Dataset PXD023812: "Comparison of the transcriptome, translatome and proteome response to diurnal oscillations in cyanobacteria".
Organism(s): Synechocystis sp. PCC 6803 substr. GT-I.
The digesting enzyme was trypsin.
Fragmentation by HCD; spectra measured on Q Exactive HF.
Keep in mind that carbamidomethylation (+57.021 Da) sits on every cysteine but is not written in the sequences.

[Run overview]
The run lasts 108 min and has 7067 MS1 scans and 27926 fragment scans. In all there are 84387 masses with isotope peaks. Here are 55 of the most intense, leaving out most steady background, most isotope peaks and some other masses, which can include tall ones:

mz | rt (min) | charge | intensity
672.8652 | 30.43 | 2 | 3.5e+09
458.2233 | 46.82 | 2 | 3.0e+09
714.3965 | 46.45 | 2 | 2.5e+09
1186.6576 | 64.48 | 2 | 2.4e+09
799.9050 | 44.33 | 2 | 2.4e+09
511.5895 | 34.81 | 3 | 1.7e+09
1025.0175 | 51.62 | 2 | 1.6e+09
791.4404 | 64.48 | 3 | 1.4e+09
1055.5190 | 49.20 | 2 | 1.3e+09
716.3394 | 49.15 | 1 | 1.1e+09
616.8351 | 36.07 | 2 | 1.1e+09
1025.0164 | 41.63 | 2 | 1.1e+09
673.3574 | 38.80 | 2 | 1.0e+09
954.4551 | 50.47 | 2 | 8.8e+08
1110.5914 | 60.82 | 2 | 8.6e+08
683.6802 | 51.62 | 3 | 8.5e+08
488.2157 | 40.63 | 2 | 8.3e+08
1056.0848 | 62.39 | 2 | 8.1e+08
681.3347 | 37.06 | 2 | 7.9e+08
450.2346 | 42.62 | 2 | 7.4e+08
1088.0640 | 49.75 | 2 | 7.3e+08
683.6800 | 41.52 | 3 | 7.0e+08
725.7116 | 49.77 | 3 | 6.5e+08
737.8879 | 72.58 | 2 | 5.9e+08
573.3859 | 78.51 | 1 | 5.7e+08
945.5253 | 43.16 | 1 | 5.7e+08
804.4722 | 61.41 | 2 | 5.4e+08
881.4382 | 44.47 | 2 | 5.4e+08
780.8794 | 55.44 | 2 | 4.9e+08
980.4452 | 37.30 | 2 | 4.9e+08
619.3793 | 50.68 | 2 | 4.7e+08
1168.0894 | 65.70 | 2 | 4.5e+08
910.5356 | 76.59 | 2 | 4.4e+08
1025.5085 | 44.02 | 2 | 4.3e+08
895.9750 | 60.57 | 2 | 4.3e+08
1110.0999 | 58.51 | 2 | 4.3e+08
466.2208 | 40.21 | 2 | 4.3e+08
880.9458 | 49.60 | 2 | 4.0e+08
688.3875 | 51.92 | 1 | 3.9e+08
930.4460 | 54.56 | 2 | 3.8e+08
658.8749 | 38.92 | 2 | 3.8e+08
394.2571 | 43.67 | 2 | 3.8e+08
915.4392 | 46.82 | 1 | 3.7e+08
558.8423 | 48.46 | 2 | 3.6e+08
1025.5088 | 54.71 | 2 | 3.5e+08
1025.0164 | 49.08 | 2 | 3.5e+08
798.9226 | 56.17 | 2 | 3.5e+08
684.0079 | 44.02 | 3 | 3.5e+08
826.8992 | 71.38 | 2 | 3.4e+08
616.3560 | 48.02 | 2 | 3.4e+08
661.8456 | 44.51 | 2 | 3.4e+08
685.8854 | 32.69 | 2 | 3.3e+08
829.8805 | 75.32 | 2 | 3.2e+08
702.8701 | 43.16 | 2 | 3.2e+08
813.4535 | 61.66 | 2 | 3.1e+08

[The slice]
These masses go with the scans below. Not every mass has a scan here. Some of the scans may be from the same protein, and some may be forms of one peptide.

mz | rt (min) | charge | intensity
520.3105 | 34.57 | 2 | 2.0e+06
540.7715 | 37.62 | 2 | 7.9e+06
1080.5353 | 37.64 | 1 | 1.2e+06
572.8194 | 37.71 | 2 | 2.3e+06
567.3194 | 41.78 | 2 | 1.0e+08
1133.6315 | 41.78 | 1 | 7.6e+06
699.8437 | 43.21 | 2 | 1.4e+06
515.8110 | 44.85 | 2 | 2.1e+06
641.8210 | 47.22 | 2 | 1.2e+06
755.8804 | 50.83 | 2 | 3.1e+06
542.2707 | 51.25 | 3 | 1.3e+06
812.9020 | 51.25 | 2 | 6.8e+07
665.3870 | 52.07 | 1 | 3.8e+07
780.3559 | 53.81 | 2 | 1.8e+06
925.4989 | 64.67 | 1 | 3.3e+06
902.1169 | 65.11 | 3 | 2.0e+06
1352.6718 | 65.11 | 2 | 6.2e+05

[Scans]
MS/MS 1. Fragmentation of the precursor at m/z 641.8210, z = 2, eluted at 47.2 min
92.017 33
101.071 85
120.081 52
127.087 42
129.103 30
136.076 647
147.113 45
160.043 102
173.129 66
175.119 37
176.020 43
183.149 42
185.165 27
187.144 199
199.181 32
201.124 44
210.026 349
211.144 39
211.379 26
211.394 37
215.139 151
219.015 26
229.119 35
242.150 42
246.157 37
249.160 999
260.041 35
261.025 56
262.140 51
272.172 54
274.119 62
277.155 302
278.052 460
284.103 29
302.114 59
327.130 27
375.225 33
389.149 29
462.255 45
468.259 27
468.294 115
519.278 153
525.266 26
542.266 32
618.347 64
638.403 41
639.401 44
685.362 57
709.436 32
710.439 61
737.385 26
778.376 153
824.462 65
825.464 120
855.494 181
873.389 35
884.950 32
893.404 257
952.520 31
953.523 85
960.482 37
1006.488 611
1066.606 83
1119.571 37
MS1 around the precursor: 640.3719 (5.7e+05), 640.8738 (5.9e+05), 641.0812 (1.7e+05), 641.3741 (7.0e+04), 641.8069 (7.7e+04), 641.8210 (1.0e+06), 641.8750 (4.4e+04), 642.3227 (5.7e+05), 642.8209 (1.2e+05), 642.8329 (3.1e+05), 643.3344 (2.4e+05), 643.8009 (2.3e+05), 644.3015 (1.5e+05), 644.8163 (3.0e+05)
Proposed sequence: YILDCVGSLS[+27.9949]K
Probability: 0.90
Fragment ions: {"129.103": "y1-H2O", "136.076": "Y immonium", "147.113": "y1", "173.129": "internal SL-CO", "201.124": "internal SL", "229.119": "internal LD", "249.160": "a2", "262.140": "y2", "277.155": "b2", "375.225": "y3", "389.149": "internal LDC", "462.255": "y4", "519.278": "y5", "618.347": "y6", "778.376": "y7", "893.404": "y8", "1006.488": "y9", "1119.571": "y10"}

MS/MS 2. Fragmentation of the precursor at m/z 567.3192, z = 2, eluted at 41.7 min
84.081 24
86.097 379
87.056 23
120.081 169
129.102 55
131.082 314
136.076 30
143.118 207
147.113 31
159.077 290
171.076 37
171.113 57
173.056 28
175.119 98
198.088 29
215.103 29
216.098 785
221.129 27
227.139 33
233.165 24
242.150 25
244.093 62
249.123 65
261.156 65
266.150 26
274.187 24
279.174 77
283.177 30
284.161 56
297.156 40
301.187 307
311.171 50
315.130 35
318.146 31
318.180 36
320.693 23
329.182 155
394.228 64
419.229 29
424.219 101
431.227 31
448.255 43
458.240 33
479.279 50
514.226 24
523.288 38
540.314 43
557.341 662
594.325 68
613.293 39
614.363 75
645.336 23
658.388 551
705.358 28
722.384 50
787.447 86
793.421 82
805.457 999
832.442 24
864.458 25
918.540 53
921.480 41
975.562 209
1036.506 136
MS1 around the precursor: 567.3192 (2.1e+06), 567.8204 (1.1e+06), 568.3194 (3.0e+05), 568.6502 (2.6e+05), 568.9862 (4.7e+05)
Proposed sequence: SAGLFTPSVVR
Probability: 0.99
Fragment ions: {"86.097": "L/I immonium", "120.081": "F immonium", "131.082": "a2", "143.118": "internal GL-CO", "159.077": "b2", "171.113": "internal GL", "175.119": "y1", "198.088": "b3-H2O", "216.098": "b3", "221.129": "internal FT-CO", "242.150": "internal AGL", "249.123": "internal FT", "266.150": "internal PSV-H2O", "274.187": "y2", "279.174": "y5^2", "284.161": "internal PSV", "301.187": "a4", "311.171": "b4-H2O", "318.180": "internal GLF", "320.693": "y6-H2O^2", "329.182": "b4", "394.228": "y7-H2O^2", "419.229": "internal GLFT", "458.240": "b5-H2O", "479.279": "y9-H2O^2", "540.314": "y5-NH3", "557.341": "y5", "658.388": "y6", "787.447": "y7-H2O", "805.457": "y7", "918.540": "y8", "975.562": "y9"}

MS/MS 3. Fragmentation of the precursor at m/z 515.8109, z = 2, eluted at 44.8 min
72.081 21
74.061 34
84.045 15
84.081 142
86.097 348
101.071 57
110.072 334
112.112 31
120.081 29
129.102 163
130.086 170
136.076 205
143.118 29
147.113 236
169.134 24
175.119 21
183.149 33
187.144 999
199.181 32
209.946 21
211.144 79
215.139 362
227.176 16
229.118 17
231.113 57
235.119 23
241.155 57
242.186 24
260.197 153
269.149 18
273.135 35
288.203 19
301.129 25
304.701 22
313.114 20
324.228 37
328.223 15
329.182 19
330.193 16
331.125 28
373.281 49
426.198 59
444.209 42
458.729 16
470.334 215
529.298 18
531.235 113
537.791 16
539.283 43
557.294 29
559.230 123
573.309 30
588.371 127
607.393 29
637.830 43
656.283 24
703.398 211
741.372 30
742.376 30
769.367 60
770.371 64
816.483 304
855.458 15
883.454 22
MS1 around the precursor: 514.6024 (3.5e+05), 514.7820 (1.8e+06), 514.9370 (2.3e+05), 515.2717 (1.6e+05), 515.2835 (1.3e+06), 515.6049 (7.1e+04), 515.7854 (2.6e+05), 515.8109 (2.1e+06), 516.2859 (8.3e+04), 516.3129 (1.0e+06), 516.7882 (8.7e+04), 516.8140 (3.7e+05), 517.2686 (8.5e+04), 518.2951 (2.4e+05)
Proposed sequence: TLLDGGTILK
Probability: 0.99
Fragment ions: {"74.061": "a1", "84.081": "K-NH3 immonium", "86.097": "L/I immonium", "129.102": "y1-H2O", "130.086": "y1-NH3", "147.113": "y1", "187.144": "a2", "199.181": "internal LL-CO", "215.139": "b2", "227.176": "internal LL", "229.118": "internal LD", "242.186": "y2-H2O", "260.197": "y2", "328.223": "b3", "329.182": "internal GGTI", "331.125": "internal DGGT", "373.281": "y3", "529.298": "a6", "539.283": "b6-H2O", "557.294": "b6", "588.371": "y6", "703.398": "y7", "816.483": "y8"}

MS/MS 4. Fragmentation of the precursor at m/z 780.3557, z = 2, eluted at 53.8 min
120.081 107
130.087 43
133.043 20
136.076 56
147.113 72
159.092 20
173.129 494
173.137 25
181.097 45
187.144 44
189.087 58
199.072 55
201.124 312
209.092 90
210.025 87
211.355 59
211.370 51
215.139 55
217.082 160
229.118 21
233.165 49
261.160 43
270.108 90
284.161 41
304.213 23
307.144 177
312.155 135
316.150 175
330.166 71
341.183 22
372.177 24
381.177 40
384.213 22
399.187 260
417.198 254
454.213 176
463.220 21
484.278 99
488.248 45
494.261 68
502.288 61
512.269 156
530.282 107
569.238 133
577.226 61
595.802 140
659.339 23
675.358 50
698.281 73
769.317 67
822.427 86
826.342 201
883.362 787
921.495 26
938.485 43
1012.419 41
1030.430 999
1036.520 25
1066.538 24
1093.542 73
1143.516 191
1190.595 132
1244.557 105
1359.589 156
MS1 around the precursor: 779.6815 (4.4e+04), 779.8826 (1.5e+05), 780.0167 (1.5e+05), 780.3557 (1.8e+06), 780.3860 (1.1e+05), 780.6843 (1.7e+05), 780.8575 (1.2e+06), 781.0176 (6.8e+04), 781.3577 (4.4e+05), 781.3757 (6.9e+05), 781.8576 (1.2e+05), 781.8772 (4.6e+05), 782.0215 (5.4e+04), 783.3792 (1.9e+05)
Proposed sequence: SLDTLFGGAEDFCK
Probability: 0.99
Fragment ions: {"120.081": "F immonium", "130.087": "y1-NH3", "133.043": "C(cam) immonium", "147.113": "y1", "173.129": "a2", "187.144": "internal TL-CO", "189.087": "internal DT-CO", "199.072": "internal DT-H2O", "201.124": "b2", "215.139": "internal TL", "217.082": "internal DT", "229.118": "internal LD", "233.165": "internal LF-CO", "261.160": "internal LF", "307.144": "y2", "312.155": "internal LDT-H2O", "316.150": "b3", "330.166": "internal LDT", "399.187": "b4-H2O", "417.198": "b4", "454.213": "y3", "502.288": "a5", "512.269": "b5-H2O", "530.282": "b5", "569.238": "y4", "659.339": "b6-H2O", "698.281": "y5", "769.317": "y6", "826.342": "y7", "883.362": "y8", "1012.419": "y9-H2O", "1030.430": "y9", "1143.516": "y10", "1244.557": "y11", "1359.589": "y12"}

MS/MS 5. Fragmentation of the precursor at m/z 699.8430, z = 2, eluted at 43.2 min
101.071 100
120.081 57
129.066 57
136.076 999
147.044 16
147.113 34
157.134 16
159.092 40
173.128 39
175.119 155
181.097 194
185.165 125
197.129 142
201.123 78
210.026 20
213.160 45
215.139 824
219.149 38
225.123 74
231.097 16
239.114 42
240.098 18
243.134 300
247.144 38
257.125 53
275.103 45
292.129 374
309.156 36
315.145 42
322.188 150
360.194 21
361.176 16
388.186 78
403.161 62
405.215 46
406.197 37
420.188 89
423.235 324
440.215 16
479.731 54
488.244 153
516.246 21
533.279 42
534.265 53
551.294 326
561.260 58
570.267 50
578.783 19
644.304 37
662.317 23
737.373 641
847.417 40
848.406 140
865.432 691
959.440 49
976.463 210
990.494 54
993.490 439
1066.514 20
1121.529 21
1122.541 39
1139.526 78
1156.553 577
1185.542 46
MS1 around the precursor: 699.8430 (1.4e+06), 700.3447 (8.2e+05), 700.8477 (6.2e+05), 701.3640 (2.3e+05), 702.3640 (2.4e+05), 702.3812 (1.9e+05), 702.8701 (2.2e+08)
Proposed sequence: EIYQQWQTFR
Probability: 0.99
Fragment ions: {"101.071": "Q immonium", "120.081": "F immonium", "136.076": "Y immonium", "159.092": "W immonium", "175.119": "y1", "215.139": "a2", "225.123": "b2-H2O", "243.134": "b2", "257.125": "internal QQ", "292.129": "internal YQ", "315.145": "internal QW", "322.188": "y2", "388.186": "b3-H2O", "405.215": "internal IYQ", "406.197": "b3", "420.188": "internal YQQ", "423.235": "y3", "488.244": "y7-H2O^2", "516.246": "b4-H2O", "533.279": "y4-H2O", "551.294": "y4", "570.267": "y8-NH3^2", "578.783": "y8^2", "644.304": "b5-H2O", "662.317": "b5", "737.373": "y5", "847.417": "y6-H2O", "865.432": "y6", "993.490": "y7", "1139.526": "y8-NH3", "1156.553": "y8"}

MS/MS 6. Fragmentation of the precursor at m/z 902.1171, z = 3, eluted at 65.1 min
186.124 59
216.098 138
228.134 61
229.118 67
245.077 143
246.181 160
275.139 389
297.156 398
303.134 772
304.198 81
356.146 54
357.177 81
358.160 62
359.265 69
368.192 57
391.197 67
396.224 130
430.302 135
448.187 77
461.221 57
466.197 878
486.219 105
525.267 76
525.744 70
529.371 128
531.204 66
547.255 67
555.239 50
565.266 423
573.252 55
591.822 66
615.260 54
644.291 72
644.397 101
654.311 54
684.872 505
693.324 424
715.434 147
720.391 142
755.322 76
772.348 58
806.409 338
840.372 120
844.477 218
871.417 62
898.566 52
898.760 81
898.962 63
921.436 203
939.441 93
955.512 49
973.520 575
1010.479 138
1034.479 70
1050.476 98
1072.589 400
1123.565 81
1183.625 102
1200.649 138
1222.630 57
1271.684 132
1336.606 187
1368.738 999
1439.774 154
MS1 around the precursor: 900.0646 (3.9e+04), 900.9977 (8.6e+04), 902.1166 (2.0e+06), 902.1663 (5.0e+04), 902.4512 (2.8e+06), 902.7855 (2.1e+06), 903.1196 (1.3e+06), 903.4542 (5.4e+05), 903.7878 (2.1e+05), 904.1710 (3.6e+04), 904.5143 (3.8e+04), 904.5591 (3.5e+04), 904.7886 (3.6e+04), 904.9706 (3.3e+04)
Proposed sequence: [+26.0157]-EFYVQLDESQAPAQVEEADVAIVK
Probability: 0.90
Fragment ions: {"216.098": "internal SQ", "228.134": "internal VQ", "229.118": "internal LD", "245.077": "internal DE", "246.181": "y2", "275.139": "a2", "297.156": "internal QAP", "303.134": "b2", "357.177": "internal QLD", "358.160": "internal LDE", "359.265": "y3", "368.192": "internal QAPA", "391.197": "internal YVQ", "396.224": "internal PAQV", "430.302": "y4", "448.187": "b3-H2O", "466.197": "b3", "486.219": "internal QLDE", "525.267": "internal PAQVE", "529.371": "y5", "547.255": "b4-H2O", "565.266": "b4", "591.822": "y11-H2O^2", "644.397": "y6", "654.311": "internal PAQVEE", "684.872": "y13^2", "693.324": "b5", "715.434": "y7", "720.391": "y14^2", "806.409": "b6", "844.477": "y8", "921.436": "b7", "955.512": "y9-H2O", "973.520": "y9", "1050.476": "b8", "1072.589": "y10", "1183.625": "y11-NH3", "1200.649": "y11", "1271.684": "y12", "1336.606": "b11", "1368.738": "y13", "1439.774": "y14"}

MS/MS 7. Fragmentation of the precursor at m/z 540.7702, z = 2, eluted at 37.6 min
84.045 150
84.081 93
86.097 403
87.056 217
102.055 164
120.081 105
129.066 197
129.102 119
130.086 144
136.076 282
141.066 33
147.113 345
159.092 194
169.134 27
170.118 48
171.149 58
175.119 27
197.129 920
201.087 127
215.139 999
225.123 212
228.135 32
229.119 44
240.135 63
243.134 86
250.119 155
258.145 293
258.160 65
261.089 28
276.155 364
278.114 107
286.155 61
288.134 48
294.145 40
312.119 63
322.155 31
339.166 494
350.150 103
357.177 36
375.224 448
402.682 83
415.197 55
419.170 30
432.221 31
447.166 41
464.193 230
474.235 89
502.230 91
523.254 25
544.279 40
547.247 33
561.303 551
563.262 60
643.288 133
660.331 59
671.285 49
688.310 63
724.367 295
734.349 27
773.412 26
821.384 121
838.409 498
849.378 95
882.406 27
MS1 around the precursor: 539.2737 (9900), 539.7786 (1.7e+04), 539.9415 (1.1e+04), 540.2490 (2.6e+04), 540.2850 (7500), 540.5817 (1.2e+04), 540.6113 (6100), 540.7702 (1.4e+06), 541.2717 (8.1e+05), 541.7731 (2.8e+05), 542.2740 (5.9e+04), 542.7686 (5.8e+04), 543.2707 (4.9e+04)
Proposed sequence: EINYWVEK
Probability: 0.99
Fragment ions: {"84.045": "E-H2O immonium", "84.081": "K-NH3 immonium", "86.097": "L/I immonium", "87.056": "N immonium", "102.055": "a1", "129.102": "y1-H2O", "130.086": "y1-NH3", "136.076": "Y immonium", "147.113": "y1", "159.092": "W immonium", "215.139": "a2", "225.123": "b2-H2O", "228.135": "internal IN", "229.119": "internal VE", "243.134": "b2", "250.119": "internal NY-CO", "258.145": "y2-H2O", "258.160": "internal WV-CO", "276.155": "y2", "278.114": "internal NY", "286.155": "internal WV", "322.155": "internal YW-CO", "339.166": "b3-H2O", "350.150": "internal YW", "357.177": "b3", "375.224": "y3", "415.197": "internal WVE", "464.193": "internal NYW", "502.230": "b4-H2O", "544.279": "y4-NH3", "561.303": "y4", "563.262": "internal NYWV", "688.310": "b5-H2O", "724.367": "y5", "821.384": "y6-NH3", "838.409": "y6"}

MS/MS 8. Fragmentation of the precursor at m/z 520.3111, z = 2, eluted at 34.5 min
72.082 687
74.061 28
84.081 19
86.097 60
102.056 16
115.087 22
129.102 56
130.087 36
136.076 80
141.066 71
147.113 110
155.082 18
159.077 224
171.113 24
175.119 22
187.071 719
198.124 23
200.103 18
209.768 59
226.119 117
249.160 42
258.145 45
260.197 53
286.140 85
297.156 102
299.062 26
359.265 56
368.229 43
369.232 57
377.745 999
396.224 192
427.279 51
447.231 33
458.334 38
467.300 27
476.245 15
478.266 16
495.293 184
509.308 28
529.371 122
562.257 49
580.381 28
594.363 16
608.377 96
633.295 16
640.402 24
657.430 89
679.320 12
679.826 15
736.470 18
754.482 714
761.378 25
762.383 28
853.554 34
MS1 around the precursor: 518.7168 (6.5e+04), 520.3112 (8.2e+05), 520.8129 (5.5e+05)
Proposed sequence: GEVPQAVVLK
Probability: 0.99
Fragment ions: {"72.082": "V immonium", "84.081": "K-NH3 immonium", "86.097": "L/I immonium", "102.056": "E immonium", "129.102": "y1-H2O", "130.087": "y1-NH3", "147.113": "y1", "159.077": "a2", "171.113": "internal AV", "187.071": "b2", "198.124": "internal PQ-CO", "200.103": "internal QA", "226.119": "internal PQ", "258.145": "a3", "260.197": "y2", "286.140": "b3", "297.156": "internal PQA", "359.265": "y3", "369.232": "y7-NH3^2", "377.745": "y7^2", "396.224": "internal VPQA", "427.279": "y8^2", "458.334": "y4", "495.293": "internal PQAVV", "529.371": "y5", "608.377": "internal PQAVVL", "640.402": "y6-NH3", "657.430": "y6", "754.482": "y7", "853.554": "y8"}

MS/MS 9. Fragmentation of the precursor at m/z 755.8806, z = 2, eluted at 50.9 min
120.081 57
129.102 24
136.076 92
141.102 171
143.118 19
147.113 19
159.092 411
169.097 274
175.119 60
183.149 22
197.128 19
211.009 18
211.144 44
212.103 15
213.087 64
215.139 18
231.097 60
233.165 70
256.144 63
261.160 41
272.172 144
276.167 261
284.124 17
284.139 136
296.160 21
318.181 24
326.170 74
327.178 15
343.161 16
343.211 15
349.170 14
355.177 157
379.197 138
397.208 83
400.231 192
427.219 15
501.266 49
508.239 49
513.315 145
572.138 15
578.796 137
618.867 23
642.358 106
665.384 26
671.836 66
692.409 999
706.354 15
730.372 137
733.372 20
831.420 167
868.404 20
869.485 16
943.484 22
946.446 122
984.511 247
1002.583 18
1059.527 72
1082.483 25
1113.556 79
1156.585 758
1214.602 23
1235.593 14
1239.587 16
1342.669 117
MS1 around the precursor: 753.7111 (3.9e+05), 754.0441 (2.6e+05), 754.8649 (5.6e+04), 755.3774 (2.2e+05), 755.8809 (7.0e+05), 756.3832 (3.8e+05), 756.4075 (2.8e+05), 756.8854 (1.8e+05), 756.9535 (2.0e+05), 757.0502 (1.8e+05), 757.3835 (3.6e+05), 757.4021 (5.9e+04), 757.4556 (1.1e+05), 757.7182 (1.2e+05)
Proposed sequence: APWPLDTPIEDTR
Probability: 0.99
Fragment ions: {"141.102": "a2", "159.092": "W immonium", "169.097": "b2", "175.119": "y1", "183.149": "internal PL-CO", "211.144": "internal PL", "256.144": "internal PW-CO", "276.167": "y2", "284.139": "internal PW", "326.170": "internal PLD", "327.178": "a3", "355.177": "b3", "427.219": "internal PLDT", "578.796": "y10^2", "671.836": "y11^2", "730.372": "y6", "831.420": "y7", "946.446": "y8", "1059.527": "y9", "1156.585": "y10", "1235.593": "b11", "1342.669": "y11"}

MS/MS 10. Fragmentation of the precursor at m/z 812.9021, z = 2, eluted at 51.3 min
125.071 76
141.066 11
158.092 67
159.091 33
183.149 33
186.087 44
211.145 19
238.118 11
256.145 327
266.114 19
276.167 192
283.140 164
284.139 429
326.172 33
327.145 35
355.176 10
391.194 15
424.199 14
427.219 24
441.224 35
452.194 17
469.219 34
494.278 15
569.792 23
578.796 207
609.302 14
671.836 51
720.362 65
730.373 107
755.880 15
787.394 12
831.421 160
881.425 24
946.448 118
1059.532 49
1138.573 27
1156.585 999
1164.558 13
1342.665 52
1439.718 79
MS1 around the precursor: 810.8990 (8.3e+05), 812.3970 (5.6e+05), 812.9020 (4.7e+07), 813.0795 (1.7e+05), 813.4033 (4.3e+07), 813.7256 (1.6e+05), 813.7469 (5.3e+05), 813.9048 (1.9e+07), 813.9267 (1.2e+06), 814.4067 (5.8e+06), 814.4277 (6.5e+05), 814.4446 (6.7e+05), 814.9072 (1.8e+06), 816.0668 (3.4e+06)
Relative to scan 9, this peptide measures about 114.04 Da heavier. The peaks in common include that scan's y6, y7, y8, y9, y10, y10^2, y11 and y11^2. Moved by the same mass: that scan's b2 to 283.140 (b3 here), b3 to 469.219 (b4 here).
Proposed sequence: NAPWPLDTPIEDTR
Probability: 0.99
Fragment ions: {"158.092": "a2", "159.091": "W immonium", "183.149": "internal PL-CO", "186.087": "b2", "211.145": "internal PL", "256.145": "internal PW-CO", "266.114": "b3-NH3", "276.167": "y2", "283.140": "b3", "284.139": "internal PW", "326.172": "internal PLD", "355.176": "internal APW", "391.194": "y3", "427.219": "internal PLDT", "441.224": "a4", "452.194": "b4-NH3", "469.219": "b4", "494.278": "internal PWPL", "569.792": "y10-H2O^2", "578.796": "y10^2", "609.302": "internal PWPLD", "671.836": "y11^2", "720.362": "y12^2", "730.373": "y6", "755.880": "y13^2", "831.421": "y7", "946.448": "y8", "1059.532": "y9", "1138.573": "y10-H2O", "1156.585": "y10", "1342.665": "y11", "1439.718": "y12"}

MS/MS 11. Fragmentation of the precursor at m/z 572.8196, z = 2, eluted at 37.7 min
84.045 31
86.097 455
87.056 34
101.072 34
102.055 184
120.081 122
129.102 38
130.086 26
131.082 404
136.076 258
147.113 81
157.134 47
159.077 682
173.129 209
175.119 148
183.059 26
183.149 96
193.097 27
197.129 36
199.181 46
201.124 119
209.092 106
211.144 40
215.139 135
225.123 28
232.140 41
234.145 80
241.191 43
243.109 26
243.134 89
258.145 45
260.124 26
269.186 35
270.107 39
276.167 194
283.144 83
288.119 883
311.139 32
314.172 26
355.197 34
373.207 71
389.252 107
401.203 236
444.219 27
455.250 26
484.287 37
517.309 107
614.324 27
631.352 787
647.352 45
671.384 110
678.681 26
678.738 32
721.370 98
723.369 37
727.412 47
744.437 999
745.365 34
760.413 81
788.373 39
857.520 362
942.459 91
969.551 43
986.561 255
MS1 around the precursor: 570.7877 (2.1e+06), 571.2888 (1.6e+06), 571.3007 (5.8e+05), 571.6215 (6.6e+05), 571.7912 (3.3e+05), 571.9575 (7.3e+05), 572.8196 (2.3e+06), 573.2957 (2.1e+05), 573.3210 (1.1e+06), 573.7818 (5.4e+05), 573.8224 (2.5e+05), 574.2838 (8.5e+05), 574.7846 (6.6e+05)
Proposed sequence: SAEIINQLTR
Probability: 0.99
Fragment ions: {"84.045": "E-H2O immonium", "86.097": "L/I immonium", "87.056": "N immonium", "101.072": "Q immonium", "102.055": "E immonium", "131.082": "a2", "159.077": "b2", "175.119": "y1", "197.129": "internal LT-H2O", "215.139": "internal LT", "225.123": "internal EI-H2O", "243.109": "internal NQ", "243.134": "internal EI", "260.124": "a3", "270.107": "b3-H2O", "276.167": "y2", "288.119": "b3", "314.172": "internal AEI", "373.207": "a4", "389.252": "y3", "401.203": "b4", "517.309": "y4", "614.324": "y5-NH3", "631.352": "y5", "727.412": "y6-NH3", "744.437": "y6", "857.520": "y7", "986.561": "y8"}

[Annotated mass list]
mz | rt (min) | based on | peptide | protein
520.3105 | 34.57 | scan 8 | GEVPQAVVLK | Sll1188 protein (P72845)
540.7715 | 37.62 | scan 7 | EINYWVEK | Sll1188 protein (P72845)
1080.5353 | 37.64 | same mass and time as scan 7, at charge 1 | EINYWVEK | Sll1188 protein (P72845)
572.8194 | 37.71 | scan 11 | SAEIINQLTR | Sll1188 protein (P72845)
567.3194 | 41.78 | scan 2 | SAGLFTPSVVR | Sll1130 protein (P73488)
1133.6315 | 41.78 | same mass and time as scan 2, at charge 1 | SAGLFTPSVVR | Sll1130 protein (P73488)
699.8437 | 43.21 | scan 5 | EIYQQWQTFR | Slr1962 protein (P74100)
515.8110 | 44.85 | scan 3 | TLLDGGTILK | Slr1962 protein (P74100)
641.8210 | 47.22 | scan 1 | YILDCVGSLS[+27.9949]K | Sll1130 protein (P73488)
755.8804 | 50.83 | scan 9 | APWPLDTPIEDTR | Sll1130 protein (P73488)
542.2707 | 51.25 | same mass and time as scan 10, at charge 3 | NAPWPLDTPIEDTR | Sll1130 protein (P73488)
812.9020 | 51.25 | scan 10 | NAPWPLDTPIEDTR | Sll1130 protein (P73488)
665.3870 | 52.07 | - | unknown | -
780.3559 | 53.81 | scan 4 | SLDTLFGGAEDFCK | Slr1962 protein (P74100)
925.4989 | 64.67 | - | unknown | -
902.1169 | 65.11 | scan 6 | [+26.0157]-EFYVQLDESQAPAQVEEADVAIVK | Sll1873 protein (P74135)
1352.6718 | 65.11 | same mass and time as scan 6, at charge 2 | [+26.0157]-EFYVQLDESQAPAQVEEADVAIVK | Sll1873 protein (P74135)

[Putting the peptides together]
- Scans 1, 2, 9 and 10: 4 peptides of Sll1130 protein (sll1130, P73488). These scans cover residues 54-78 and 88-98 of its 115 residues.
- Scans 3, 4 and 5: 3 peptides of Slr1962 protein (slr1962, P74100). These scans cover residues 53-66, 300-309 and 339-348 of its 370 residues.
- Scans 7, 8 and 11: 3 peptides of Sll1188 protein (sll1188, P72845). These scans cover residues 4-11, 100-109 and 154-163 of its 164 residues.